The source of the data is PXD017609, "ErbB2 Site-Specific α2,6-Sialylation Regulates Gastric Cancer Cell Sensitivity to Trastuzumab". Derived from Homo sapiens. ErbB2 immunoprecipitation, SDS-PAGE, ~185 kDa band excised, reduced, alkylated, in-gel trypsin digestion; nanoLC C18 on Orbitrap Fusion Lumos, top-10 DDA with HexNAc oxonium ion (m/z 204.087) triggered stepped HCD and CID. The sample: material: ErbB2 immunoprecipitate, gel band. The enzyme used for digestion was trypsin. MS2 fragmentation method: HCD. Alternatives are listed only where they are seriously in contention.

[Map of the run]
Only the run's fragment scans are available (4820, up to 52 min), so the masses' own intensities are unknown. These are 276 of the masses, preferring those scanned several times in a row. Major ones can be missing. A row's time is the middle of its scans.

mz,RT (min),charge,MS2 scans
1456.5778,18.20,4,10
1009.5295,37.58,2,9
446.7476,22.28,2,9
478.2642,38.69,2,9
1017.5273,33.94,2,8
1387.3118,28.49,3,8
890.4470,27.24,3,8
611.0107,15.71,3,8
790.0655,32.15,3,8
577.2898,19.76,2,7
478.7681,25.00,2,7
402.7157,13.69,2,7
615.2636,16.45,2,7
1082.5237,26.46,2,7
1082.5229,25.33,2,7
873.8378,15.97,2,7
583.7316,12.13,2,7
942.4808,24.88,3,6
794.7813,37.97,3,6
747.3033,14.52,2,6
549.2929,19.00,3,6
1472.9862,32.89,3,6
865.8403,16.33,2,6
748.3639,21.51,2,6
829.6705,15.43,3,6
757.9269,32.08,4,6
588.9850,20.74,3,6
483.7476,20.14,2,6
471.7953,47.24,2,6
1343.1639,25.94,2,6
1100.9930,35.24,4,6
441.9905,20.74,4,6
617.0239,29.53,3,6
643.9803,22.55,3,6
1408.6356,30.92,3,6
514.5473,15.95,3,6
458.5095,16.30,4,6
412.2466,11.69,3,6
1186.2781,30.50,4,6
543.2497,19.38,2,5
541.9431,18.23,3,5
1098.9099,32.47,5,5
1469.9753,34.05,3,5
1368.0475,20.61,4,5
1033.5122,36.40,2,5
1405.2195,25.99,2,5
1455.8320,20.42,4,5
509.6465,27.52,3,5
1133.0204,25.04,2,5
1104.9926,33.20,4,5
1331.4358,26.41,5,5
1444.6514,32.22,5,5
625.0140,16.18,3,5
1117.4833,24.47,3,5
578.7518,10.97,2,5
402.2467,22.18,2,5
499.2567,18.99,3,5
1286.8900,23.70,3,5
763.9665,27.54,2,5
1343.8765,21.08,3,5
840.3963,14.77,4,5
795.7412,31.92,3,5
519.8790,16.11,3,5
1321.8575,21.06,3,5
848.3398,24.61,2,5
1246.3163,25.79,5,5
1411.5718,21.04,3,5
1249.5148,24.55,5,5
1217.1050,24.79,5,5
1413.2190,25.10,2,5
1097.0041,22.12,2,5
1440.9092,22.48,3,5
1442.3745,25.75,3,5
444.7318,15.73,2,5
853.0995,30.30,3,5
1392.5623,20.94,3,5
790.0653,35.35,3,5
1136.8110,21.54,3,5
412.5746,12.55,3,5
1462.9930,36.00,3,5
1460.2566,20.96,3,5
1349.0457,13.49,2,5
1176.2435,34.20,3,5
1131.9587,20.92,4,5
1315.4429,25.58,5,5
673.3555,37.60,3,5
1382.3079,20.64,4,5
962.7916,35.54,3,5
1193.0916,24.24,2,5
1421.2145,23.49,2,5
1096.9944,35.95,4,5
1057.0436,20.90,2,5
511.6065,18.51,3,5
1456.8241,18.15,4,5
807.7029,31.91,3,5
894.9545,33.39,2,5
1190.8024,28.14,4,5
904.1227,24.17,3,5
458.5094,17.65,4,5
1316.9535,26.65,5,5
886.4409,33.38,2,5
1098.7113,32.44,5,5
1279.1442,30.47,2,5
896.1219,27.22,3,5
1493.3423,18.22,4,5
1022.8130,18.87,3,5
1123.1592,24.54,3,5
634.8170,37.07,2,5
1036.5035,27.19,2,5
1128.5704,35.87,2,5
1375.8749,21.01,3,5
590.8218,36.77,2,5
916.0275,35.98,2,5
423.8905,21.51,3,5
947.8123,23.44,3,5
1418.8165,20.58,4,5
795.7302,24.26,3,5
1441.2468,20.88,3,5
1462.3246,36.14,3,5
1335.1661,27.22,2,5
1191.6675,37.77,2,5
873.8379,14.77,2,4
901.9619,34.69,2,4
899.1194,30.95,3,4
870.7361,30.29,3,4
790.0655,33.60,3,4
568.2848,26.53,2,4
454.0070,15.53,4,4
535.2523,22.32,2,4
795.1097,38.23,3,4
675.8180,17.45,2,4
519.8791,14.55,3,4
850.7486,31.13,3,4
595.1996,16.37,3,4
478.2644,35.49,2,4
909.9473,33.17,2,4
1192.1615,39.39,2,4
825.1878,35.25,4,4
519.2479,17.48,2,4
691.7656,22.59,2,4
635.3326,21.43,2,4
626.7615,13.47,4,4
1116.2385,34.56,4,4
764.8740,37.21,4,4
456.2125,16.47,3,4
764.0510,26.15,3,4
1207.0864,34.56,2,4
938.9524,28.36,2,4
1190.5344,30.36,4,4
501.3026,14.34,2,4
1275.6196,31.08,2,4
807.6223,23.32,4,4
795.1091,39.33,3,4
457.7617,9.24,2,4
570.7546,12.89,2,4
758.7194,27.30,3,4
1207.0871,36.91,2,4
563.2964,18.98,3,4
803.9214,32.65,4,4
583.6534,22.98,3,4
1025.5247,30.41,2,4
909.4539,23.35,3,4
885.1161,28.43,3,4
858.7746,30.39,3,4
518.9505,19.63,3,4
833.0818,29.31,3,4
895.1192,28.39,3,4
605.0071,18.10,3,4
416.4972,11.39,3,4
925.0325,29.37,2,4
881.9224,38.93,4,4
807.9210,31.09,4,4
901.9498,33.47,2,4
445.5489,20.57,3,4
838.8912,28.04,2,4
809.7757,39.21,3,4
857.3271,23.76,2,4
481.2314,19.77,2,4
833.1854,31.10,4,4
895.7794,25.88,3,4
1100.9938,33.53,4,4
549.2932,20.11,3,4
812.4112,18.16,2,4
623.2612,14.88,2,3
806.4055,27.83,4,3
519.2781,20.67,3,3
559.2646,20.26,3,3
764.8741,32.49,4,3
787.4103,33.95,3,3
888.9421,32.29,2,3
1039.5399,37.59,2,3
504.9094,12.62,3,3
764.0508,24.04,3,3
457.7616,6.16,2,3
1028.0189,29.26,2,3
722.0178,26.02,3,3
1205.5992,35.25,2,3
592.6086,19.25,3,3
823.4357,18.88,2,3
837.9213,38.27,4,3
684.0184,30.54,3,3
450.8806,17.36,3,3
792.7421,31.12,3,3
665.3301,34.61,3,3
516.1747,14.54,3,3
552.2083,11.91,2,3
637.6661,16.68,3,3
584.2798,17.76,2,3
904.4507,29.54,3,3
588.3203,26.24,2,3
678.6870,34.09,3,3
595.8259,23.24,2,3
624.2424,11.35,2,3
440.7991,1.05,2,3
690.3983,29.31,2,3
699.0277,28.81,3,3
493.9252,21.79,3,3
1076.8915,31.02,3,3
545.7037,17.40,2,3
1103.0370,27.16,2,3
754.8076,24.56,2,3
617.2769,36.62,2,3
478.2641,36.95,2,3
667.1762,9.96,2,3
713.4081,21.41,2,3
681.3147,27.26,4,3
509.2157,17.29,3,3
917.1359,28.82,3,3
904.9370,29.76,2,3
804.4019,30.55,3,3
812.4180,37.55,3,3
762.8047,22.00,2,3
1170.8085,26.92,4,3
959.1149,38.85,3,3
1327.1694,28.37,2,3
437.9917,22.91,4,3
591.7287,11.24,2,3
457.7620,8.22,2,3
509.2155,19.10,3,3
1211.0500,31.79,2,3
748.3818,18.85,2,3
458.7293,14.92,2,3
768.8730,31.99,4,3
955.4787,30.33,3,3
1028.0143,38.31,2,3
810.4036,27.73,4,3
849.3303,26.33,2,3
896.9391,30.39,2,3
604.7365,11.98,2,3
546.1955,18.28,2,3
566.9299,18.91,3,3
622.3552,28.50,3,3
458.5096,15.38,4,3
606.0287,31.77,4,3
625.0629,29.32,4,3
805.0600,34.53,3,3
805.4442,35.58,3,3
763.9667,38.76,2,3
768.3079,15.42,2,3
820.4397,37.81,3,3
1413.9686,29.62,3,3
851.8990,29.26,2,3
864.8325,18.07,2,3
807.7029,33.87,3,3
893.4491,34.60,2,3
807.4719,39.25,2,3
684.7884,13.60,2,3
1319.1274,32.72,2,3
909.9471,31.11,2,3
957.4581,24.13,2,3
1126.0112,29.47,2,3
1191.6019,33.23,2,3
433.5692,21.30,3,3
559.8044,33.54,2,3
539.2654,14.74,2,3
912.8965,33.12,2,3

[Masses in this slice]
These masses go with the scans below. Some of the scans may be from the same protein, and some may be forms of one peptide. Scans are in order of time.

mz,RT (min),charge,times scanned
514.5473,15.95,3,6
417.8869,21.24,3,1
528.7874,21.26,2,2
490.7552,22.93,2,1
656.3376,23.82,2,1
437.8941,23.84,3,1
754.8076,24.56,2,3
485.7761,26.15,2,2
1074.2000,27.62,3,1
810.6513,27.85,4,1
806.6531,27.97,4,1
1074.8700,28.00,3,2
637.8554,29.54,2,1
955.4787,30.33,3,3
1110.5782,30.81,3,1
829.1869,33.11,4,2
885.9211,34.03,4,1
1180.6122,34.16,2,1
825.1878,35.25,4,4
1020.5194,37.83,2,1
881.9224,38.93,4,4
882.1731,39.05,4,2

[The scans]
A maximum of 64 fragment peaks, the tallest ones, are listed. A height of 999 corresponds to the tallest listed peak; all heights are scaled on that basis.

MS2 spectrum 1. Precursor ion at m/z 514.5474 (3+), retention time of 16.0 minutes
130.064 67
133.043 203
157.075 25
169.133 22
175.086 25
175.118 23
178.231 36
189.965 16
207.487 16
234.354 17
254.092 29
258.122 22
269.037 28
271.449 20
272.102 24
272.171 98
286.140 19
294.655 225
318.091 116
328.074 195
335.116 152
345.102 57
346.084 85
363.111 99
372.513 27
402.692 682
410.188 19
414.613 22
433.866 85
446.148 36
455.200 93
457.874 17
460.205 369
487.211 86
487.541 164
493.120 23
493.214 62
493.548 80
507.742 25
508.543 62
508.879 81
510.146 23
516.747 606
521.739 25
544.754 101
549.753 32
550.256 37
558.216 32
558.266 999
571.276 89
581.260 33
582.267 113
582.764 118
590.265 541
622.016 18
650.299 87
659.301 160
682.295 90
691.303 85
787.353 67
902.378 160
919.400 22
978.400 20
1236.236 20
Peak labels: 133.043 -> a1, 175.118 -> y1, 272.171 -> y2, 286.140 -> y4-NH3++, 294.655 -> y4++, 335.116 -> a2, 345.102 -> b2-H2O, 363.111 -> b2, 402.692 -> y6++, 446.148 -> b3-CH4SO, 460.205 -> y7++, 493.214 -> p-CH4SO+++, 493.548 -> p-CH4SO+++ isotope, 507.742 -> y8-H2O++, 508.543 -> p-H2O+++, 508.879 -> p-H2O+++ isotope, 510.146 -> b3, 516.747 -> y8++, 558.266 -> y9-CH4SO++, 571.276 -> y4-NH3, 581.260 -> y9-H2O++, 590.265 -> y9++, 659.301 -> y10-CH4SO++, 682.295 -> y10-H2O++, 691.303 -> y10++, 787.353 -> y6-NH3, 902.378 -> y7-NH3, 919.400 -> y7
Possible sequences:
* C[Carbamidomethyl]W[Oxidation]M[Oxidation]IDSEC[Carbamidomethyl]RPR (good)
Source protein: Receptor tyrosine-protein kinase erbB-2 (ERBB2, P04626)

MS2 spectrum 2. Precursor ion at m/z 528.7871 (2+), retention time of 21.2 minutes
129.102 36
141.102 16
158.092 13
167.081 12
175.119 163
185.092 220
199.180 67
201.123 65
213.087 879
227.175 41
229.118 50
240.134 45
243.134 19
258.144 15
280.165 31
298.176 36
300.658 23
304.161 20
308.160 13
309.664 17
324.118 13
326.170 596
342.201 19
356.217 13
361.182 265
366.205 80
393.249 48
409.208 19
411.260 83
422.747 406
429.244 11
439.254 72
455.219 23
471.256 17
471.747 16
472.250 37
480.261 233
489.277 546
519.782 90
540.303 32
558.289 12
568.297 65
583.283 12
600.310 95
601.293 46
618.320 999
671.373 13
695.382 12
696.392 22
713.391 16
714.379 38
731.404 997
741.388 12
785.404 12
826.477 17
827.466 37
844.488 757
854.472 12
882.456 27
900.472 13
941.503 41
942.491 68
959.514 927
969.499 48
Peak labels: 158.092 -> y1-NH3, 175.119 -> y1, 185.092 -> a2, 199.180 -> internal LL-CO, 201.123 -> internal DL-CO, 213.087 -> b2, 227.175 -> internal LL, 229.118 -> internal DL, 240.134 -> internal EK-H2O, 243.134 -> internal LE, 258.144 -> internal EK, 298.176 -> a3, 300.658 -> y5-H2O++, 304.161 -> y2, 308.160 -> b3-H2O, 309.664 -> y5++, 326.170 -> b3, 342.201 -> internal DLL, 356.217 -> internal LLE, 361.182 -> y3, 366.205 -> y6++, 411.260 -> a4, 422.747 -> y7++, 439.254 -> b4, 471.256 -> y8-H2O++, 471.747 -> y8-NH3++, 472.250 -> y4-NH3, 480.261 -> y8++, 489.277 -> y4, 519.782 -> p-H2O++, 540.303 -> a5, 568.297 -> b5, 600.310 -> y5-H2O, 601.293 -> y5-NH3, 618.320 -> y5, 696.392 -> b6, 713.391 -> y6-H2O, 714.379 -> y6-NH3, 731.404 -> y6, 826.477 -> y7-H2O, 827.466 -> y7-NH3, 844.488 -> y7, 882.456 -> b8, 941.503 -> y8-H2O, 942.491 -> y8-NH3, 959.514 -> y8
Possible sequences:
* PDLLEKGER (firm)
Source protein: Receptor tyrosine-protein kinase erbB-2 (ERBB2, P04626) (or a close relative)

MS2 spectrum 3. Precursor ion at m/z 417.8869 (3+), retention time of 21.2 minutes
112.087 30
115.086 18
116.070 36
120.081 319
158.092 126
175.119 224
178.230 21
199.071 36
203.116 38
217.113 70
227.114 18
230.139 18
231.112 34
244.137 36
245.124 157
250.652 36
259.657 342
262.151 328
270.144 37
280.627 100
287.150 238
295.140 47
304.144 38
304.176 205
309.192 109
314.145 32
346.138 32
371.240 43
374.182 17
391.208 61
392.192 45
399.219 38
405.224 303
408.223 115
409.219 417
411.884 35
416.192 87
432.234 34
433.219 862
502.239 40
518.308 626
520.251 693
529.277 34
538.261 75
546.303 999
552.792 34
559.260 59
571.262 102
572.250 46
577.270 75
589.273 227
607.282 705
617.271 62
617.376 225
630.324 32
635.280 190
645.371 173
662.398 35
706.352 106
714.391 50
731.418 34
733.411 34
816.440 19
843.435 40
Peak labels: 112.087 -> imm(R-NH3), 120.081 -> imm(F), 158.092 -> y1-NH3, 175.119 -> y1, 199.071 -> internal S[Dehydrated]E, 217.113 -> b3++, 244.137 -> y2-H2O, 245.124 -> y2-NH3, 262.151 -> y2, 287.150 -> b2-NH3, 295.140 -> y5-H2O++, 304.144 -> y5++, 304.176 -> b2, 346.138 -> internal S[Dehydrated]EF, 391.208 -> y3-H2O, 392.192 -> y3-NH3, 405.224 -> a3, 409.219 -> y3, 411.884 -> p-H2O+++, 416.192 -> b3-NH3, 433.219 -> b3, 518.308 -> a4, 520.251 -> y4-H2O, 529.277 -> b4-NH3, 538.261 -> y4, 546.303 -> b4, 552.792 -> y9++, 589.273 -> y5-H2O, 607.282 -> y5, 617.376 -> a5, 645.371 -> b5, 706.352 -> y6, 714.391 -> b6, 843.435 -> b7
Possible sequences:
* FRELVS[Dehydrated]EFSR (tentative)
* FRELVSE[Dehydrated]FSR (speculative)
Source protein: Receptor tyrosine-protein kinase erbB-2 (ERBB2, P04626)

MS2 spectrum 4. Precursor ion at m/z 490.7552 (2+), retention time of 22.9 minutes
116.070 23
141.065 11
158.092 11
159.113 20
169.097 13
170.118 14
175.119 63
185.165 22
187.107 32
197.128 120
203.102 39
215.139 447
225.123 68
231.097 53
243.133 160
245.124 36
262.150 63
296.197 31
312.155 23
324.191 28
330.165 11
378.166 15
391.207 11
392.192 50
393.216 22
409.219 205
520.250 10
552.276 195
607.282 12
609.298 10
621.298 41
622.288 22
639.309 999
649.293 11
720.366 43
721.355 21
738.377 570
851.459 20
Peak labels: 158.092 -> y1-NH3, 159.113 -> internal VS-CO, 169.097 -> internal VS-H2O, 175.119 -> y1, 187.107 -> internal VS, 203.102 -> internal SE[Methyl]-CO, 215.139 -> a2, 225.123 -> b2-H2O, 231.097 -> internal SE[Methyl], 243.133 -> b2, 245.124 -> y2-NH3, 262.150 -> y2, 312.155 -> internal VSE[Methyl]-H2O, 324.191 -> b3-H2O, 330.165 -> internal VSE[Methyl], 378.166 -> internal SE[Methyl]F, 391.207 -> y3-H2O, 392.192 -> y3-NH3, 409.219 -> y3, 552.276 -> y4, 621.298 -> y5-H2O, 622.288 -> y5-NH3, 639.309 -> y5, 720.366 -> y6-H2O, 721.355 -> y6-NH3, 738.377 -> y6, 851.459 -> y7
Possible sequences:
* ELVSE[Methyl]FSR (good)
Source protein: Receptor tyrosine-protein kinase erbB-2 (ERBB2, P04626)

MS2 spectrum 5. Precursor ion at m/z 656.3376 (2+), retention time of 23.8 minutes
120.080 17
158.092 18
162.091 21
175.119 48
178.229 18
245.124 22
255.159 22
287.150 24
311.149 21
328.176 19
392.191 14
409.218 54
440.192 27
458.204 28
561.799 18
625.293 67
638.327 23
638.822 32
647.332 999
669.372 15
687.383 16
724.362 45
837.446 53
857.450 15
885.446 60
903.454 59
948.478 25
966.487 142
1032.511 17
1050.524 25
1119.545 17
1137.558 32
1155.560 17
Peak labels: 120.080 -> imm(F), 158.092 -> y1-NH3, 162.091 -> a1, 175.119 -> y1, 245.124 -> y2-NH3, 328.176 -> b2-H2O, 392.191 -> y3-NH3, 409.218 -> y3, 458.204 -> b3-NH3, 561.799 -> y9++, 625.293 -> y5, 647.332 -> p-H2O++, 669.372 -> b5-H2O, 687.383 -> b5, 724.362 -> y6, 837.446 -> y7, 885.446 -> b7-H2O, 903.454 -> b7, 948.478 -> y8-H2O, 966.487 -> y8, 1032.511 -> b8-H2O, 1050.524 -> b8, 1119.545 -> b9-H2O, 1137.558 -> b9
Possible sequences:
* [Acetyl]-FRELVSEFSR (good)
Source protein: Receptor tyrosine-protein kinase erbB-2 (ERBB2, P04626)

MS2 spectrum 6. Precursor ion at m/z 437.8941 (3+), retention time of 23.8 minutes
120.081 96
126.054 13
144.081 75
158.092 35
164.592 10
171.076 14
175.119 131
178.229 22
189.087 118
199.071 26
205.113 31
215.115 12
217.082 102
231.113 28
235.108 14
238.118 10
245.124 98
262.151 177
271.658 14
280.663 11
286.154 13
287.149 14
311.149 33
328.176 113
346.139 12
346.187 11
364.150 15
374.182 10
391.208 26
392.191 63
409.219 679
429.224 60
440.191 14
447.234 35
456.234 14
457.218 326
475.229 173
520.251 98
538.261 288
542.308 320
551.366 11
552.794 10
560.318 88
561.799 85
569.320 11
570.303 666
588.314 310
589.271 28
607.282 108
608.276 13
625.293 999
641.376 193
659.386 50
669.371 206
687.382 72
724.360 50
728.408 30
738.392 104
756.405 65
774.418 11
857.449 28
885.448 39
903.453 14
Same neutral mass as scan 5, at another charge and at about the same time. Recurring here: scan 5's b5, b7, y1, y3, y5, y6 and y9++.
Peak labels: 120.081 -> imm(F), 158.092 -> y1-NH3, 164.592 -> b2-H2O++, 175.119 -> y1, 189.087 -> internal SE-CO, 199.071 -> internal SE-H2O, 205.113 -> y3++, 217.082 -> internal SE, 235.108 -> internal FS, 238.118 -> b3++, 245.124 -> y2-NH3, 262.151 -> y2, 328.176 -> b2-H2O, 346.139 -> internal SEF-H2O, 346.187 -> b2, 364.150 -> internal SEF, 391.208 -> y3-H2O, 392.191 -> y3-NH3, 409.219 -> y3, 447.234 -> a3, 457.218 -> b3-H2O, 475.229 -> b3, 520.251 -> y4-H2O, 538.261 -> y4, 552.794 -> y9-H2O++, 560.318 -> a4, 561.799 -> y9++, 570.303 -> b4-H2O, 588.314 -> b4, 607.282 -> y5-H2O, 625.293 -> y5, 659.386 -> a5, 669.371 -> b5-H2O, 687.382 -> b5, 724.360 -> y6, 756.405 -> b6-H2O, 774.418 -> b6, 885.448 -> b7-H2O, 903.453 -> b7
Possible sequences:
* [Acetyl]-FRELVSEFSR (good)
Source protein: Receptor tyrosine-protein kinase erbB-2 (ERBB2, P04626)

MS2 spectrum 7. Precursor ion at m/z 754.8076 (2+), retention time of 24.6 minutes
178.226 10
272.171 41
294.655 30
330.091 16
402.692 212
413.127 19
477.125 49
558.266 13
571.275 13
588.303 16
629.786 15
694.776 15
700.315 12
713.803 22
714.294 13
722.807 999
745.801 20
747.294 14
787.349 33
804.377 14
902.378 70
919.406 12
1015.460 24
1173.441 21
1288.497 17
Against scan 1, this peptide measures about 33.02 Da lighter. The peaks in common include that scan's y2, y6++ and y7. Shifted by that mass: scan 1's b2 to 330.091, b3 to 477.125.
Peak labels: 272.171 -> y2, 330.091 -> b2, 402.692 -> y6++, 413.127 -> b3-CH4SO, 477.125 -> b3, 571.275 -> y4-NH3, 588.303 -> y4, 700.315 -> y5-NH3, 722.807 -> p-CH4SO++, 745.801 -> p-H2O++, 787.349 -> y6-NH3, 804.377 -> y6, 902.378 -> y7-NH3, 919.406 -> y7, 1015.460 -> y8-NH3, 1173.441 -> b9-CH4SO
Possible sequences:
* C[Pyro-carbamidomethyl]WM[Oxidation]IDSEC[Carbamidomethyl]RPR (fair)
Source protein: Receptor tyrosine-protein kinase erbB-2 (ERBB2, P04626), if the peptide is right

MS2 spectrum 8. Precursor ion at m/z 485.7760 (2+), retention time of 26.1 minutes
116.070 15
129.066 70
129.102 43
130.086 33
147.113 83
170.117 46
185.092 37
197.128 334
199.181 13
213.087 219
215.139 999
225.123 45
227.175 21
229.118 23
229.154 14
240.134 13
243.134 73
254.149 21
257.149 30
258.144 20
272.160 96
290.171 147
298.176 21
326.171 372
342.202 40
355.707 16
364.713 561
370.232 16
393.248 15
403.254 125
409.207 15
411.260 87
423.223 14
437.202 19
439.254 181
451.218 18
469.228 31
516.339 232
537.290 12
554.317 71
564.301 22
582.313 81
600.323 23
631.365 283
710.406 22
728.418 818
Peak labels: 129.102 -> y1-H2O, 130.086 -> y1-NH3, 147.113 -> y1, 185.092 -> internal PD-CO, 199.181 -> internal LL-CO, 213.087 -> internal PD, 215.139 -> a2, 225.123 -> b2-H2O, 227.175 -> internal LL, 229.118 -> internal DL, 229.154 -> internal LE[Methyl]-CO, 243.134 -> b2, 257.149 -> internal LE[Methyl], 272.160 -> y2-H2O, 290.171 -> y2, 326.171 -> internal IPD, 342.202 -> internal DLL, 355.707 -> y6-H2O++, 364.713 -> y6++, 370.232 -> internal LLE[Methyl], 403.254 -> y3, 437.202 -> b4-H2O, 439.254 -> internal IPDL, 516.339 -> y4, 582.313 -> internal PDLLE[Methyl], 631.365 -> y5, 710.406 -> y6-H2O, 728.418 -> y6
Possible sequences:
* EIPDLLE[Methyl]K (good)
Source protein: Receptor tyrosine-protein kinase erbB-2 (ERBB2, P04626) (or a close relative)

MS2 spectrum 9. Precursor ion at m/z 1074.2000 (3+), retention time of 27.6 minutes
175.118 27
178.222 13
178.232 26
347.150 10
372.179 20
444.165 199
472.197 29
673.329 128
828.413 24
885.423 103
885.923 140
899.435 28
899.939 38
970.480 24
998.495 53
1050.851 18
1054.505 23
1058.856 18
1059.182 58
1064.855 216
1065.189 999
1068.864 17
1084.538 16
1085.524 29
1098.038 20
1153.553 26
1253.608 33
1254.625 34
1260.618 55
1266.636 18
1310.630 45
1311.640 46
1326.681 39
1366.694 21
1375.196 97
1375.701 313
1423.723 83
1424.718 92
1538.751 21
Peak labels: 175.118 -> y1, 472.197 -> b4, 673.329 -> y5, 899.435 -> b15++, 899.939 -> b15++ isotope, 998.495 -> y8, 1085.524 -> y9, 1253.608 -> y11, 1310.630 -> y12, 1311.640 -> y12 isotope, 1326.681 -> y23++, 1366.694 -> y24-NH3++, 1375.196 -> y24++, 1423.723 -> y13, 1424.718 -> y13 isotope, 1538.751 -> y14
Possible sequences:
* M[Oxidation]ARD[Dehydrated]PQRFVVIQNEDLGPASPLDSTFYR (speculative)
Source protein: Receptor tyrosine-protein kinase erbB-2 (ERBB2, P04626), if the peptide is right

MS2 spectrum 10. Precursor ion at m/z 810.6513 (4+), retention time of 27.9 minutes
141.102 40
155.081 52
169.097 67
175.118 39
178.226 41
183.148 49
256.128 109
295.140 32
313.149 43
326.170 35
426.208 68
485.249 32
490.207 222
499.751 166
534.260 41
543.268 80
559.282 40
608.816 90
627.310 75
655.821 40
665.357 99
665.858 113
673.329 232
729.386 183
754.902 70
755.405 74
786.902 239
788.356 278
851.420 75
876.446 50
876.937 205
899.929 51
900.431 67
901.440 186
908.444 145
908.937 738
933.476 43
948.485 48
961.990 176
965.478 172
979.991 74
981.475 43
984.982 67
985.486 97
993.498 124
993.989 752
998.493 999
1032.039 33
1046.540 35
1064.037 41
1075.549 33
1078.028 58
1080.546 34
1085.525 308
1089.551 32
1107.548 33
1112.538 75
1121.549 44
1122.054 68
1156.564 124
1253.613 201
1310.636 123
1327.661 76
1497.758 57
Peak labels: 141.102 -> internal PA-CO, 155.081 -> b2-CH4SO, 169.097 -> internal PA, 175.118 -> y1, 256.128 -> internal PAS, 313.149 -> internal GPAS, 326.170 -> internal PLD, 426.208 -> b4-CH4SO, 485.249 -> y3, 490.207 -> b4, 499.751 -> y8++, 534.260 -> y9-H2O++, 543.268 -> y9++, 559.282 -> b9++, 608.816 -> b10++, 627.310 -> y11++, 655.821 -> y12++, 665.357 -> b11++, 665.858 -> b11++ isotope, 673.329 -> y5, 729.386 -> b12++, 786.902 -> b13++, 788.356 -> y6, 851.420 -> b14++, 899.929 -> b15-H2O++, 900.431 -> b15-H2O++ isotope, 901.440 -> y7, 908.937 -> b15++, 965.478 -> b16++, 981.475 -> y8-NH3, 984.982 -> b17-H2O++, 985.486 -> b17-H2O++ isotope, 993.989 -> b17++, 998.493 -> y8, 1078.028 -> b19++, 1085.525 -> y9, 1112.538 -> b20-H2O++, 1121.549 -> b20++, 1122.054 -> b20++ isotope, 1156.564 -> y10, 1253.613 -> y11, 1310.636 -> y12
Possible sequences:
* M[Oxidation]ARDPQRFVVIQN[Deamidated]EDLGPASPLDSTFYR (firm)
Source protein: Receptor tyrosine-protein kinase erbB-2 (ERBB2, P04626)

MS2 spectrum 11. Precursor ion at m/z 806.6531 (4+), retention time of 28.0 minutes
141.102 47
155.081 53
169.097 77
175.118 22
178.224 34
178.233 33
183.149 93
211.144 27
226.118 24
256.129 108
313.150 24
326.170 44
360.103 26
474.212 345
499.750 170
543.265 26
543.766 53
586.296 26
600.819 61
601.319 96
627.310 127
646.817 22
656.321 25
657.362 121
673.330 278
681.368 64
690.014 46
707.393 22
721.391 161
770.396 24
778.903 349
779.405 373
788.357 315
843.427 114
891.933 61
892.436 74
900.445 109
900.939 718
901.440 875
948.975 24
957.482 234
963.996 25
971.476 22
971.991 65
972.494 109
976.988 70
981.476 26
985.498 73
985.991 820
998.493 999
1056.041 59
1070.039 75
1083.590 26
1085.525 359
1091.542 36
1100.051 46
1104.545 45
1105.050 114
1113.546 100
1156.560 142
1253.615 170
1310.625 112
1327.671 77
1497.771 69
Against scan 10, the neutral mass is about 15.99 Da lighter. Shared peaks include that scan's y8, y8++, y9, y9++, y10, y11, y11++ and y12. Shifted by that mass, divided by the ion's charge: that scan's b4 to 474.212, b10++ to 600.819, b11++ to 657.362, b12++ to 721.391, b13++ to 778.903.
Peak labels: 141.102 -> internal PA-CO, 155.081 -> internal GP, 169.097 -> internal PA, 175.118 -> y1, 183.149 -> internal PL-CO, 211.144 -> internal PL, 226.118 -> internal PQ, 256.129 -> internal PAS, 313.150 -> internal GPAS, 326.170 -> internal PLD, 360.103 -> internal N[Deamidated]ED, 474.212 -> b4, 499.750 -> y8++, 543.265 -> y9++, 586.296 -> y4, 600.819 -> b10++, 627.310 -> y11++, 646.817 -> y12-H2O++, 657.362 -> b11++, 673.330 -> y5, 690.014 -> b18+++, 721.391 -> b12++, 770.396 -> b13-NH3++, 778.903 -> b13++, 779.405 -> b13++ isotope, 788.357 -> y6, 843.427 -> b14++, 891.933 -> b15-H2O++, 892.436 -> b15-H2O++ isotope, 900.939 -> b15++, 901.440 -> y7, 948.975 -> b16-NH3++, 957.482 -> b16++, 976.988 -> b17-H2O++, 981.476 -> y8-NH3, 985.991 -> b17++, 998.493 -> y8, 1070.039 -> b19++, 1085.525 -> y9, 1104.545 -> b20-H2O++, 1105.050 -> b20-H2O++ isotope, 1113.546 -> b20++, 1156.560 -> y10, 1253.615 -> y11, 1310.625 -> y12
Possible sequences:
* MARDPQRFVVIQN[Deamidated]EDLGPASPLDSTFYR (firm)
Source protein: Receptor tyrosine-protein kinase erbB-2 (ERBB2, P04626)

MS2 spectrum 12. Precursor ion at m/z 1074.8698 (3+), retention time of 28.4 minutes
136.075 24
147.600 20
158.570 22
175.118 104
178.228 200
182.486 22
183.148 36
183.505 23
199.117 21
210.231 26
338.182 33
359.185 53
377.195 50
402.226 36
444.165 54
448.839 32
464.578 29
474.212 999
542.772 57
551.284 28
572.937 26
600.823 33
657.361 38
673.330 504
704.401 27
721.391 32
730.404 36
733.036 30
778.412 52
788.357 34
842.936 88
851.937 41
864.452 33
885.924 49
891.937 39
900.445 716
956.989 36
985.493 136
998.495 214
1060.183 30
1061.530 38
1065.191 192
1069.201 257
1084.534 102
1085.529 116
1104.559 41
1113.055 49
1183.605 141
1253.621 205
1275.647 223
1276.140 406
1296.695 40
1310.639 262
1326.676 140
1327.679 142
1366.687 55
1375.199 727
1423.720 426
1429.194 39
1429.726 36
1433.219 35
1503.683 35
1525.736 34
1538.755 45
Relative to scan 11, the neutral mass is about 1.00 Da lighter. Recurring here: scan 11's b12++, y1, y5, y6, y8, y9, y11 and y12. Shifted by that mass, divided by the ion's charge: that scan's b13++ to 778.412, b14++ to 842.936, b15++ to 900.445, b16++ to 956.989, b17++ to 985.493.
Peak labels: 136.075 -> imm(Y), 175.118 -> y1, 338.182 -> y2, 359.185 -> b3, 474.212 -> b4, 542.772 -> b9-NH3++, 551.284 -> b9++, 600.823 -> b10++, 657.361 -> b11++, 673.330 -> y5, 721.391 -> b12++, 778.412 -> b13++, 788.357 -> y6, 842.936 -> b14++, 891.937 -> b15-NH3++, 900.445 -> b15++, 956.989 -> b16++, 985.493 -> b17++, 998.495 -> y8, 1061.530 -> y19++, 1069.201 -> p-NH3+++, 1084.534 -> b9-NH3, 1085.529 -> y9, 1113.055 -> b20++, 1183.605 -> b10-NH3, 1253.621 -> y11, 1275.647 -> b23++, 1276.140 -> b23++ isotope, 1296.695 -> b11-NH3, 1310.639 -> y12, 1326.676 -> y23++, 1366.687 -> y24-NH3++, 1375.199 -> y24++, 1423.720 -> y13, 1538.755 -> y14
Possible sequences:
* MARDPQRFVVIQNEDLGPASPLDSTFYR (firm)
Source protein: Receptor tyrosine-protein kinase erbB-2 (ERBB2, P04626)

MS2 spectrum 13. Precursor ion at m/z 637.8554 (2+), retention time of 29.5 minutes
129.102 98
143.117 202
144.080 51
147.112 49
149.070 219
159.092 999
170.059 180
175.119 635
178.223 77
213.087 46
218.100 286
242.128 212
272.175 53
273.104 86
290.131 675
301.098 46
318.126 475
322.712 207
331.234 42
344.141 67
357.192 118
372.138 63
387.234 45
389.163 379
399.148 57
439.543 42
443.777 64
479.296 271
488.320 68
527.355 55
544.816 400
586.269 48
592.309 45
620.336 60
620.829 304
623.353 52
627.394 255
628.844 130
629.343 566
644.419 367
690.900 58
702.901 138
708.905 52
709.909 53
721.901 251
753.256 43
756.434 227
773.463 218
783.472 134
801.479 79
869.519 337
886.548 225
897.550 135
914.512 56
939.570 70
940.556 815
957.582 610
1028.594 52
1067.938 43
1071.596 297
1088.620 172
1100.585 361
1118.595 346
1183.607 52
Peak labels: 159.092 -> imm(W), 175.119 -> y1, 290.131 -> a2, 318.126 -> b2, 322.712 -> y5++, 387.234 -> y6++, 389.163 -> b3, 443.777 -> y7++, 479.296 -> y8++, 544.816 -> y9++, 627.394 -> y5-NH3, 628.844 -> p-H2O++, 629.343 -> p-NH3++, 644.419 -> y5, 756.434 -> y6-NH3, 773.463 -> y6, 869.519 -> y7-NH3, 886.548 -> y7, 939.570 -> y8-H2O, 940.556 -> y8-NH3, 957.582 -> y8, 1071.596 -> y9-NH3, 1088.620 -> y9, 1100.585 -> b9
Possible sequences:
* WMALESILRR (firm)
Source protein: Receptor tyrosine-protein kinase erbB-2 (ERBB2, P04626)

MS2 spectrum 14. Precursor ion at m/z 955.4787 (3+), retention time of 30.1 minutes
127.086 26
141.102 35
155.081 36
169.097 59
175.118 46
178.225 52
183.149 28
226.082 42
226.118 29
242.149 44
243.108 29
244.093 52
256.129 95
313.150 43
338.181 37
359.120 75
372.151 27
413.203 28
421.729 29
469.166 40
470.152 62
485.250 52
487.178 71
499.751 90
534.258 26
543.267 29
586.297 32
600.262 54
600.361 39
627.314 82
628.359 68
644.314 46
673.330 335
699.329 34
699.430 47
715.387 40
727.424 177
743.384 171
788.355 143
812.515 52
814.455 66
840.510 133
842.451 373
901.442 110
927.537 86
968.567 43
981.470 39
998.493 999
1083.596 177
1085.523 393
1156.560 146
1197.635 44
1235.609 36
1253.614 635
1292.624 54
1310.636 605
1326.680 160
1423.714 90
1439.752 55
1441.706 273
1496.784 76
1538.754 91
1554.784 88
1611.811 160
Against scan 12, this peptide measures about 358.17 Da lighter. Recurring here: scan 12's y5, y6, y8, y9, y11, y12, y13 and y14. Shifted by that mass, divided by the ion's charge: scan 12's b10++ to 421.729 (b7++ here).
Peak labels: 127.086 -> internal GP-CO, 141.102 -> internal PA-CO, 155.081 -> internal GP, 169.097 -> internal PA, 175.118 -> y1, 226.082 -> internal NE-H2O, 226.118 -> internal PQ, 242.149 -> internal IQ, 243.108 -> internal QN, 244.093 -> internal NE, 256.129 -> internal PAS, 313.150 -> a3, 338.181 -> y2, 359.120 -> internal NED, 372.151 -> internal QNE, 413.203 -> internal SPLD, 421.729 -> b7++, 485.250 -> y3, 487.178 -> internal QNED, 499.751 -> y8++, 534.258 -> y9-H2O++, 543.267 -> y9++, 586.297 -> y4, 627.314 -> y11++, 628.359 -> internal PQRFV, 644.314 -> b5, 673.330 -> y5, 715.387 -> a6, 727.424 -> internal PQRFVV, 743.384 -> b6, 788.355 -> y6, 814.455 -> a7, 842.451 -> b7, 901.442 -> y7, 981.470 -> y8-NH3, 998.493 -> y8, 1083.596 -> b9, 1085.523 -> y9, 1156.560 -> y10, 1197.635 -> b10, 1235.609 -> y11-H2O, 1253.614 -> y11, 1292.624 -> y12-H2O, 1310.636 -> y12, 1326.680 -> b11, 1423.714 -> y13, 1441.706 -> b12, 1538.754 -> y14, 1554.784 -> b13, 1611.811 -> b14
Possible sequences:
* DPQRFVVIQNEDLGPASPLDSTFYR (firm)
Source protein: Receptor tyrosine-protein kinase erbB-2 (ERBB2, P04626)

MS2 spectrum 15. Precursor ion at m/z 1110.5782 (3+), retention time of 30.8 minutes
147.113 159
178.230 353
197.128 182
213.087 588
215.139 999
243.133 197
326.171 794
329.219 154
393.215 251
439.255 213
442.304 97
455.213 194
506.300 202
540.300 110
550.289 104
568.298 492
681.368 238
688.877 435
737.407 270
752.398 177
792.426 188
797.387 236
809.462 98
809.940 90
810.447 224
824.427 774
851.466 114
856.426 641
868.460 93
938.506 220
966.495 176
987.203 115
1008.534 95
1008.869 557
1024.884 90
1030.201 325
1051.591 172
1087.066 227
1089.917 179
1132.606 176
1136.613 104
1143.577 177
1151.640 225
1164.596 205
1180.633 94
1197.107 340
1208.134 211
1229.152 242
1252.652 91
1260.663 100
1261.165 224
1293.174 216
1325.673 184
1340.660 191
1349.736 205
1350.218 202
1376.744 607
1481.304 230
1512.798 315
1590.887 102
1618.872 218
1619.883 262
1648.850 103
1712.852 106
Peak labels: 147.113 -> y1, 215.139 -> a2, 243.133 -> b2, 326.171 -> internal IPD, 329.219 -> y3-CH4SO, 393.215 -> y3, 439.255 -> internal IPDL, 442.304 -> y4-CH4SO, 455.213 -> b4, 506.300 -> y4, 540.300 -> a5, 550.289 -> b5-H2O, 568.298 -> b5, 688.877 -> b12-NH3++, 752.398 -> y6-CH4SO, 809.940 -> b14++, 824.427 -> y14-CH4SO++, 851.466 -> y7-CH4SO, 856.426 -> y14++, 966.495 -> y8-CH4SO, 1143.577 -> y9, 1180.633 -> y10-CH4SO, 1208.134 -> b21++, 1260.663 -> y21++, 1261.165 -> y21++ isotope, 1340.660 -> y11-CH4SO, 1376.744 -> b12-NH3, 1590.887 -> a14, 1618.872 -> b14, 1619.883 -> b14 isotope
Possible sequences:
* EIPDLLEKGERLPQPPIC[Carbamidomethyl]TIDVYM[Oxidation]IM[Oxidation]VK (good)
Source protein: Receptor tyrosine-protein kinase erbB-2 (ERBB2, P04626)

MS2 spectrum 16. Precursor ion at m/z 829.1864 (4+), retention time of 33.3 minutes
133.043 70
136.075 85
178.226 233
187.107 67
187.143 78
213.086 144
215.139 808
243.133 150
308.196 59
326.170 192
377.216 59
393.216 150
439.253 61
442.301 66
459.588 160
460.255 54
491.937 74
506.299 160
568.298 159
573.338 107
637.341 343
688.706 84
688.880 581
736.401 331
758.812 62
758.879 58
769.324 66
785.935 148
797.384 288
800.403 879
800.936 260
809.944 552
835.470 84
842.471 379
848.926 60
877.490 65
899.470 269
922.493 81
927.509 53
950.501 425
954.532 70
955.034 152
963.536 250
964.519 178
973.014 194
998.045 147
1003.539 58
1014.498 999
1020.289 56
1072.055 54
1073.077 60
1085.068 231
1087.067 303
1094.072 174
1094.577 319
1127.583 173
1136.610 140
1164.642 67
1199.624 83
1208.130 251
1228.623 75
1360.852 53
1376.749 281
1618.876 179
Compared with scan 15, the neutral mass is about 16.00 Da lighter. The peaks in common include scan 15's b2, b5, b14, b14++, b21++, y3 and y4. Moved by the same mass: scan 15's y9 to 1127.583.
Peak labels: 133.043 -> imm(C(cam)), 136.075 -> imm(Y), 213.086 -> internal PD, 215.139 -> a2, 243.133 -> b2, 308.196 -> internal PPI, 326.170 -> internal IPD, 393.216 -> y3, 439.253 -> internal IPDL, 442.301 -> y4-CH4SO, 506.299 -> y4, 568.298 -> b5, 573.338 -> y5-CH4SO, 637.341 -> y5, 688.880 -> b12-NH3++, 736.401 -> y6-CH4SO, 800.403 -> y6, 800.936 -> b14-H2O++, 809.944 -> b14++, 835.470 -> y7-CH4SO, 899.470 -> y7, 950.501 -> y8-CH4SO, 954.532 -> b17-H2O++, 955.034 -> b17-H2O++ isotope, 963.536 -> b17++, 1014.498 -> y8, 1085.068 -> b19-H2O++, 1087.067 -> y18-NH3++, 1094.072 -> b19++, 1094.577 -> b19++ isotope, 1127.583 -> y9, 1199.624 -> b21-NH3++, 1208.130 -> b21++, 1228.623 -> y10, 1376.749 -> b12-NH3, 1618.876 -> b14
Possible sequences:
* EIPDLLEKGERLPQPPIC[Carbamidomethyl]TIDVYMIM[Oxidation]VK (good)
Source protein: Receptor tyrosine-protein kinase erbB-2 (ERBB2, P04626)

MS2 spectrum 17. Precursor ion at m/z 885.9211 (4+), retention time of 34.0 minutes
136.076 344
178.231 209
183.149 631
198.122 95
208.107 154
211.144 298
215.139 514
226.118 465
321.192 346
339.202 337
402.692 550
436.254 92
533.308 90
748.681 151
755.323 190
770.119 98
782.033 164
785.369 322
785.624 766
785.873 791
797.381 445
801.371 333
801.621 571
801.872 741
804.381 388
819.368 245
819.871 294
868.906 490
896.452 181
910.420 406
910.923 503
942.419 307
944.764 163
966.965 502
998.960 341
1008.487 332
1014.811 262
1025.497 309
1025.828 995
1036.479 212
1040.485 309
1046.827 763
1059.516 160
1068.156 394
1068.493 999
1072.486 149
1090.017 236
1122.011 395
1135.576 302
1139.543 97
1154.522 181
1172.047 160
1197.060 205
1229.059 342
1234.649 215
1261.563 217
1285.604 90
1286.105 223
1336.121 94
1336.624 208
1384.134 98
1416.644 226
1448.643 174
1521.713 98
Peak labels: 136.076 -> imm(Y), 183.149 -> a2, 211.144 -> b2, 321.192 -> b3-H2O, 339.202 -> b3, 402.692 -> y6++, 436.254 -> b4, 533.308 -> b5, 755.323 -> y11++, 801.371 -> y25++++, 801.621 -> y25++++ isotope, 801.872 -> y25++++ 2nd isotope, 804.381 -> y6, 819.368 -> y12++, 819.871 -> y12++ isotope, 868.906 -> y13++, 910.420 -> y14-CH4SO++, 910.923 -> y14-CH4SO++ isotope, 942.419 -> y14++, 966.965 -> y15-CH4SO++, 998.960 -> y15++, 1040.485 -> y16-CH4SO++, 1068.156 -> y25+++, 1068.493 -> y25+++ isotope, 1072.486 -> y16++, 1135.576 -> b10, 1234.649 -> b11
Possible sequences:
* LPQPPIC[Carbamidomethyl]TIDVYM[Oxidation]IM[Oxidation]VKC[Carbamidomethyl]WMIDSEC[Carbamidomethyl]RPR (good)
Source protein: Receptor tyrosine-protein kinase erbB-2 (ERBB2, P04626)

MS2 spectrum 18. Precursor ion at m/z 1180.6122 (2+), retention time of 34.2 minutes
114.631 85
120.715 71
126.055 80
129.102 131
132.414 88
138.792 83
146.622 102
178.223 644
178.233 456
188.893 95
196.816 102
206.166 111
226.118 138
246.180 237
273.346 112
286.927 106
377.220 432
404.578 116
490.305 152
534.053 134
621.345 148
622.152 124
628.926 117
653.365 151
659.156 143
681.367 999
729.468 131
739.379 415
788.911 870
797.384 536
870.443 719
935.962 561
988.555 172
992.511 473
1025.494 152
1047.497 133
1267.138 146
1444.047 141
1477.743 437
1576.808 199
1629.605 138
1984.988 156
Peak labels: 129.102 -> y1-H2O, 226.118 -> internal PQ, 246.180 -> y2, 377.220 -> y3, 490.305 -> y4, 621.345 -> y5, 681.367 -> b6, 739.379 -> b13++, 788.911 -> b14++, 870.443 -> b15++, 935.962 -> b16++, 988.555 -> b9, 992.511 -> b17++, 1477.743 -> b13, 1576.808 -> b14
Possible sequences:
* GERLPQPPIC[Carbamidomethyl]TIDVYMIMVK (good)
Source protein: Receptor tyrosine-protein kinase erbB-2 (ERBB2, P04626) (or a close relative)

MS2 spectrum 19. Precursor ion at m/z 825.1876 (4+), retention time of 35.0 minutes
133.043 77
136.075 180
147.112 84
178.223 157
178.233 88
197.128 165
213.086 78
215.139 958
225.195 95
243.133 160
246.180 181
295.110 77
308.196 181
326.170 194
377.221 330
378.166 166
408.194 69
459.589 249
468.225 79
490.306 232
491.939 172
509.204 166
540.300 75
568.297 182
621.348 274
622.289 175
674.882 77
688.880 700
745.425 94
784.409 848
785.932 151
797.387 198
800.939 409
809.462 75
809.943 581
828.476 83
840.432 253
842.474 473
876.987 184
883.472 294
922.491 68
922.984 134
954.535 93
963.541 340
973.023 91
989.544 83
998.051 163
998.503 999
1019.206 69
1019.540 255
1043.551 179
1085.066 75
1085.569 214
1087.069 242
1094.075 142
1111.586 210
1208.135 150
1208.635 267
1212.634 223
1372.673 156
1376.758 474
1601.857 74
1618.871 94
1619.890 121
Compared with scan 16, the neutral mass is about 16.00 Da lighter. Shared peaks include that scan's b2, b5, b14, b14++, b17++, b19++ and b21++. Moved by the same mass: that scan's y3 to 377.221, y4 to 490.306, y5 to 621.348, y6 to 784.409, y7 to 883.472.
Peak labels: 133.043 -> imm(C(cam)), 136.075 -> imm(Y), 147.112 -> y1, 213.086 -> internal PD, 215.139 -> a2, 243.133 -> b2, 246.180 -> y2, 295.110 -> internal YM, 308.196 -> internal PPI, 326.170 -> internal IPD, 377.221 -> y3, 378.166 -> internal DVY, 408.194 -> internal YMI, 468.225 -> internal PPIC[Carbamidomethyl], 490.306 -> y4, 509.204 -> internal DVYM, 540.300 -> b14+++, 568.297 -> b5, 621.348 -> y5, 688.880 -> b12-NH3++, 784.409 -> y6, 800.939 -> b14-H2O++, 809.943 -> b14++, 840.432 -> y14++, 883.472 -> y7, 954.535 -> b17-H2O++, 963.541 -> b17++, 998.503 -> y8, 1019.206 -> y26+++, 1043.551 -> b18++, 1085.066 -> b19-H2O++, 1085.569 -> b19-NH3++, 1094.075 -> b19++, 1111.586 -> y9, 1208.135 -> b21++, 1208.635 -> b21++ isotope, 1212.634 -> y10, 1372.673 -> y11, 1601.857 -> b14-NH3, 1618.871 -> b14
Possible sequences:
* EIPDLLEKGERLPQPPIC[Carbamidomethyl]TIDVYMIMVK (firm)
Source protein: Receptor tyrosine-protein kinase erbB-2 (ERBB2, P04626)

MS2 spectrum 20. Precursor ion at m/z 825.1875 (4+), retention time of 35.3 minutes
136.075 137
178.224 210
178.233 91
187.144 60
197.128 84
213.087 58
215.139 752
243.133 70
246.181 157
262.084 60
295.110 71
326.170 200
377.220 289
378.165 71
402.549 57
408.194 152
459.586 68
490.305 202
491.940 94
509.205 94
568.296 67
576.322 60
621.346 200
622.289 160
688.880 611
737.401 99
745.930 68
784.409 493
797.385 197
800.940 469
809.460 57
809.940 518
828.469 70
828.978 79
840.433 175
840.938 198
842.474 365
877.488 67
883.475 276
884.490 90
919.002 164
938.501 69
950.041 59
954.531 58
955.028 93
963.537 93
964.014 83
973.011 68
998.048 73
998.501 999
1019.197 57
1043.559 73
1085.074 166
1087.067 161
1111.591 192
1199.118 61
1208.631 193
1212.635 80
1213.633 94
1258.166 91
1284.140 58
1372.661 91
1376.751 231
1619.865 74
The same precursor as scan 19 and at about the same time. The peaks in common include scan 19's y6, y7, y8, y9, y10, y11, y14++ and y26+++.
Peak labels: 136.075 -> imm(Y), 213.087 -> internal PD, 215.139 -> a2, 243.133 -> b2, 246.181 -> y2, 262.084 -> internal C[Carbamidomethyl]T, 295.110 -> internal YM, 326.170 -> internal IPD, 377.220 -> y3, 378.165 -> internal DVY, 408.194 -> internal YMI, 490.305 -> y4, 509.205 -> internal DVYM, 568.296 -> b5, 621.346 -> y5, 688.880 -> b12-NH3++, 737.401 -> b13-NH3++, 784.409 -> y6, 800.940 -> b14-H2O++, 809.940 -> b14++, 840.433 -> y14++, 840.938 -> y14++ isotope, 883.475 -> y7, 954.531 -> b17-H2O++, 955.028 -> b17-NH3++, 963.537 -> b17++, 998.501 -> y8, 1019.197 -> y26+++, 1043.559 -> b18++, 1085.074 -> b19-H2O++, 1111.591 -> y9, 1199.118 -> b21-H2O++, 1212.635 -> y10, 1213.633 -> y10 isotope, 1372.661 -> y11, 1376.751 -> b12-NH3
Possible sequences:
* EIPDLLEKGERLPQPPIC[Carbamidomethyl]TIDVYMIMVK (firm)
Source protein: Receptor tyrosine-protein kinase erbB-2 (ERBB2, P04626)

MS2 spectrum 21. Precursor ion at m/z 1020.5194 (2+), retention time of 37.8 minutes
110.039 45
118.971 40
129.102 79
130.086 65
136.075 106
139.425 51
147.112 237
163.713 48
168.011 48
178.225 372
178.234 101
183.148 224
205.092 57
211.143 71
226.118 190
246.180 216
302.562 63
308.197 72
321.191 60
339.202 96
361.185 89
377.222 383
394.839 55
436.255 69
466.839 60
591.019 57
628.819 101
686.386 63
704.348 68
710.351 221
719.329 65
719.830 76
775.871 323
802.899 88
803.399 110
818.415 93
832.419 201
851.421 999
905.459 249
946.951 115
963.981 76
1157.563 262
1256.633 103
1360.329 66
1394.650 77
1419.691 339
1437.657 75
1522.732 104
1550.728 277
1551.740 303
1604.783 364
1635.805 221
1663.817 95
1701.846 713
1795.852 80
Against scan 18, this peptide measures about 320.19 Da lighter. Shared peaks include scan 18's y2 and y3. Shifted by that mass: scan 18's b13 to 1157.563 (b10 here), b14 to 1256.633 (b11 here).
Peak labels: 129.102 -> y1-H2O, 130.086 -> y1-NH3, 136.075 -> imm(Y), 147.112 -> y1, 183.148 -> a2, 211.143 -> b2, 226.118 -> internal PQ, 246.180 -> y2, 308.197 -> internal PPI, 321.191 -> b3-H2O, 339.202 -> b3, 377.222 -> y3, 436.255 -> b4, 802.899 -> y13++, 803.399 -> y13++ isotope, 851.421 -> y14++, 963.981 -> y16++, 1157.563 -> b10, 1256.633 -> b11, 1394.650 -> y11, 1419.691 -> b12, 1522.732 -> a13, 1550.728 -> b13, 1551.740 -> b13 isotope, 1604.783 -> y13, 1663.817 -> b14, 1701.846 -> y14
Possible sequences:
* LPQPPIC[Carbamidomethyl]TIDVYMIMVK, carrying a sodium ion in place of a proton (+21.982 Da) at an undetermined site (good)
Source protein: Receptor tyrosine-protein kinase erbB-2 (ERBB2, P04626) (or a close relative)

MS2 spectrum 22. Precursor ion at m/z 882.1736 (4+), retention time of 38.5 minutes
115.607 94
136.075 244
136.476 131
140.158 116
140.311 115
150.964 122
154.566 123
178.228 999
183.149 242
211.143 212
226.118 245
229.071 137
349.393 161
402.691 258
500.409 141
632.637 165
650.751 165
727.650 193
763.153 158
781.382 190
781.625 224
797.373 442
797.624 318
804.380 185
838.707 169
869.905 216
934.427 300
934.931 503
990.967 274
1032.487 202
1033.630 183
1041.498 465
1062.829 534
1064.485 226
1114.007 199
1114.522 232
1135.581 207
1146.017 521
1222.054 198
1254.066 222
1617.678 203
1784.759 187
Peak labels: 136.075 -> imm(Y), 183.149 -> a2, 211.143 -> b2, 402.691 -> y6++, 797.373 -> y18+++, 804.380 -> y6, 934.427 -> y14++, 934.931 -> y14++ isotope, 990.967 -> y15++, 1032.487 -> y8, 1062.829 -> y25+++, 1064.485 -> y16++, 1135.581 -> b10, 1146.017 -> y17++
Possible sequences:
* LPQPPIC[Carbamidomethyl]TIDVYM[Oxidation]IMVKC[Carbamidomethyl]WMIDSEC[Carbamidomethyl]RPR selected as M+1 (good)
Source protein: Receptor tyrosine-protein kinase erbB-2 (ERBB2, P04626)

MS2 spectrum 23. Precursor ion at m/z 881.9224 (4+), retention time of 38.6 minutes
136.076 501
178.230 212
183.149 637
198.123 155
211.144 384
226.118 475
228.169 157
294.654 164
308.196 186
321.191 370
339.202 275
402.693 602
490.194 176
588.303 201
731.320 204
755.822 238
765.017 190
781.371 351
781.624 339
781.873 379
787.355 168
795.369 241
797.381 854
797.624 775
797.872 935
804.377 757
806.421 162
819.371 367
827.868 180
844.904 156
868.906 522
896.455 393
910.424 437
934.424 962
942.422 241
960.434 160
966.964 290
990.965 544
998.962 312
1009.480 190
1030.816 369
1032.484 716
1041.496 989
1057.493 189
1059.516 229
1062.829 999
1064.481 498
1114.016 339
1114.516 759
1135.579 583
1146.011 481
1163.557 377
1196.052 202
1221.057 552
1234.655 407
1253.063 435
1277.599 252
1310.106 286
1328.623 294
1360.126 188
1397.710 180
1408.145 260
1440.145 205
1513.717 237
Compared with scan 17, this peptide measures about 15.99 Da lighter. The peaks in common include scan 17's b2, b3, b10, b11, y6, y6++, y12++ and y13++. Shifted by that mass, divided by the ion's charge: scan 17's y14++ to 934.424, y15++ to 990.965, y16++ to 1064.481, y25+++ to 1062.829.
Peak labels: 136.076 -> imm(Y), 183.149 -> a2, 198.123 -> internal PQ-CO, 211.144 -> b2, 226.118 -> internal PQ, 228.169 -> internal VK, 294.654 -> y4++, 308.196 -> internal PPI, 321.191 -> b3-H2O, 339.202 -> b3, 402.693 -> y6++, 490.194 -> internal C[Carbamidomethyl]TID, 588.303 -> y4, 787.355 -> y6-NH3, 804.377 -> y6, 806.421 -> b7, 819.371 -> y12++, 868.906 -> y13++, 934.424 -> y14++, 960.434 -> y22+++, 990.965 -> y15++, 1032.484 -> y8, 1062.829 -> y25+++, 1064.481 -> y16++, 1114.016 -> y17-CH4SO++, 1114.516 -> y17-CH4SO++ isotope, 1135.579 -> b10, 1146.011 -> y17++, 1221.057 -> y19-CH4SO++, 1234.655 -> b11, 1253.063 -> y19++, 1360.126 -> y21++, 1397.710 -> b12, 1408.145 -> y22-CH4SO++, 1440.145 -> y22++
Possible sequences:
* LPQPPIC[Carbamidomethyl]TIDVYM[Oxidation]IMVKC[Carbamidomethyl]WMIDSEC[Carbamidomethyl]RPR (tentative)
* LPQPPIC[Carbamidomethyl]TIDVYMIM[Oxidation]VKC[Carbamidomethyl]WMIDSEC[Carbamidomethyl]RPR (tentative)
Source protein: Receptor tyrosine-protein kinase erbB-2 (ERBB2, P04626)

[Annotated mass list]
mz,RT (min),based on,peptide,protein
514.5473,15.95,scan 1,C[Carbamidomethyl]W[Oxidation]M[Oxidation]IDSEC[Carbamidomethyl]RPR,ERBB2
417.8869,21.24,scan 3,FRELVS[Dehydrated]EFSR (site uncertain),ERBB2
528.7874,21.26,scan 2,PDLLEKGER,ERBB2 (or a close relative)
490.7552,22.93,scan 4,ELVSE[Methyl]FSR,ERBB2
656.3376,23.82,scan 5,[Acetyl]-FRELVSEFSR,ERBB2
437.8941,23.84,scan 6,[Acetyl]-FRELVSEFSR,ERBB2
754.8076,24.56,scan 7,C[Pyro-carbamidomethyl]WM[Oxidation]IDSEC[Carbamidomethyl]RPR (uncertain),"ERBB2, if the peptide is right"
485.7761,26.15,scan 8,EIPDLLE[Methyl]K,ERBB2 (or a close relative)
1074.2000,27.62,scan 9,M[Oxidation]ARD[Dehydrated]PQRFVVIQNEDLGPASPLDSTFYR (only a guess),"ERBB2, if the peptide is right"
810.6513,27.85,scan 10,M[Oxidation]ARDPQRFVVIQN[Deamidated]EDLGPASPLDSTFYR,ERBB2
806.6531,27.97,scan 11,MARDPQRFVVIQN[Deamidated]EDLGPASPLDSTFYR,ERBB2
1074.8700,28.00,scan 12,MARDPQRFVVIQNEDLGPASPLDSTFYR,ERBB2
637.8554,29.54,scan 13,WMALESILRR,ERBB2
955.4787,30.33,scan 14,DPQRFVVIQNEDLGPASPLDSTFYR,ERBB2
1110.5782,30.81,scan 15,EIPDLLEKGERLPQPPIC[Carbamidomethyl]TIDVYM[Oxidation]IM[Oxidation]VK,ERBB2
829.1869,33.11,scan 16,EIPDLLEKGERLPQPPIC[Carbamidomethyl]TIDVYMIM[Oxidation]VK,ERBB2
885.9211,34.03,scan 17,LPQPPIC[Carbamidomethyl]TIDVYM[Oxidation]IM[Oxidation]VKC[Carbamidomethyl]WMIDSEC[Carbamidomethyl]RPR,ERBB2
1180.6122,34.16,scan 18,GERLPQPPIC[Carbamidomethyl]TIDVYMIMVK,ERBB2 (or a close relative)
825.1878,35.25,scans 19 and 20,EIPDLLEKGERLPQPPIC[Carbamidomethyl]TIDVYMIMVK,ERBB2
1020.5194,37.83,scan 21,"LPQPPIC[Carbamidomethyl]TIDVYMIMVK, carrying a sodium ion in place of a proton (+21.982 Da) at an undetermined site",ERBB2 (or a close relative)
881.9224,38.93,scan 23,LPQPPIC[Carbamidomethyl]TIDVYM[Oxidation]IMVKC[Carbamidomethyl]WMIDSEC[Carbamidomethyl]RPR (site uncertain),ERBB2
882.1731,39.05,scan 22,LPQPPIC[Carbamidomethyl]TIDVYM[Oxidation]IMVKC[Carbamidomethyl]WMIDSEC[Carbamidomethyl]RPR selected as M+1,ERBB2

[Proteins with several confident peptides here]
- Scans 1, 2, 3, 4, 5, 6, 8, 10, 11, 12, 13, 14, 15, 16, 17, 18, 19, 20, 21, 22 and 23: 12 peptides of Receptor tyrosine-protein kinase erbB-2 (ERBB2, P04626). These scans cover residues 888-897 and 930-1006 of its 1255 residues. 4 of the peptides could also come from a close relative. Scans 7 and 9 may belong here too.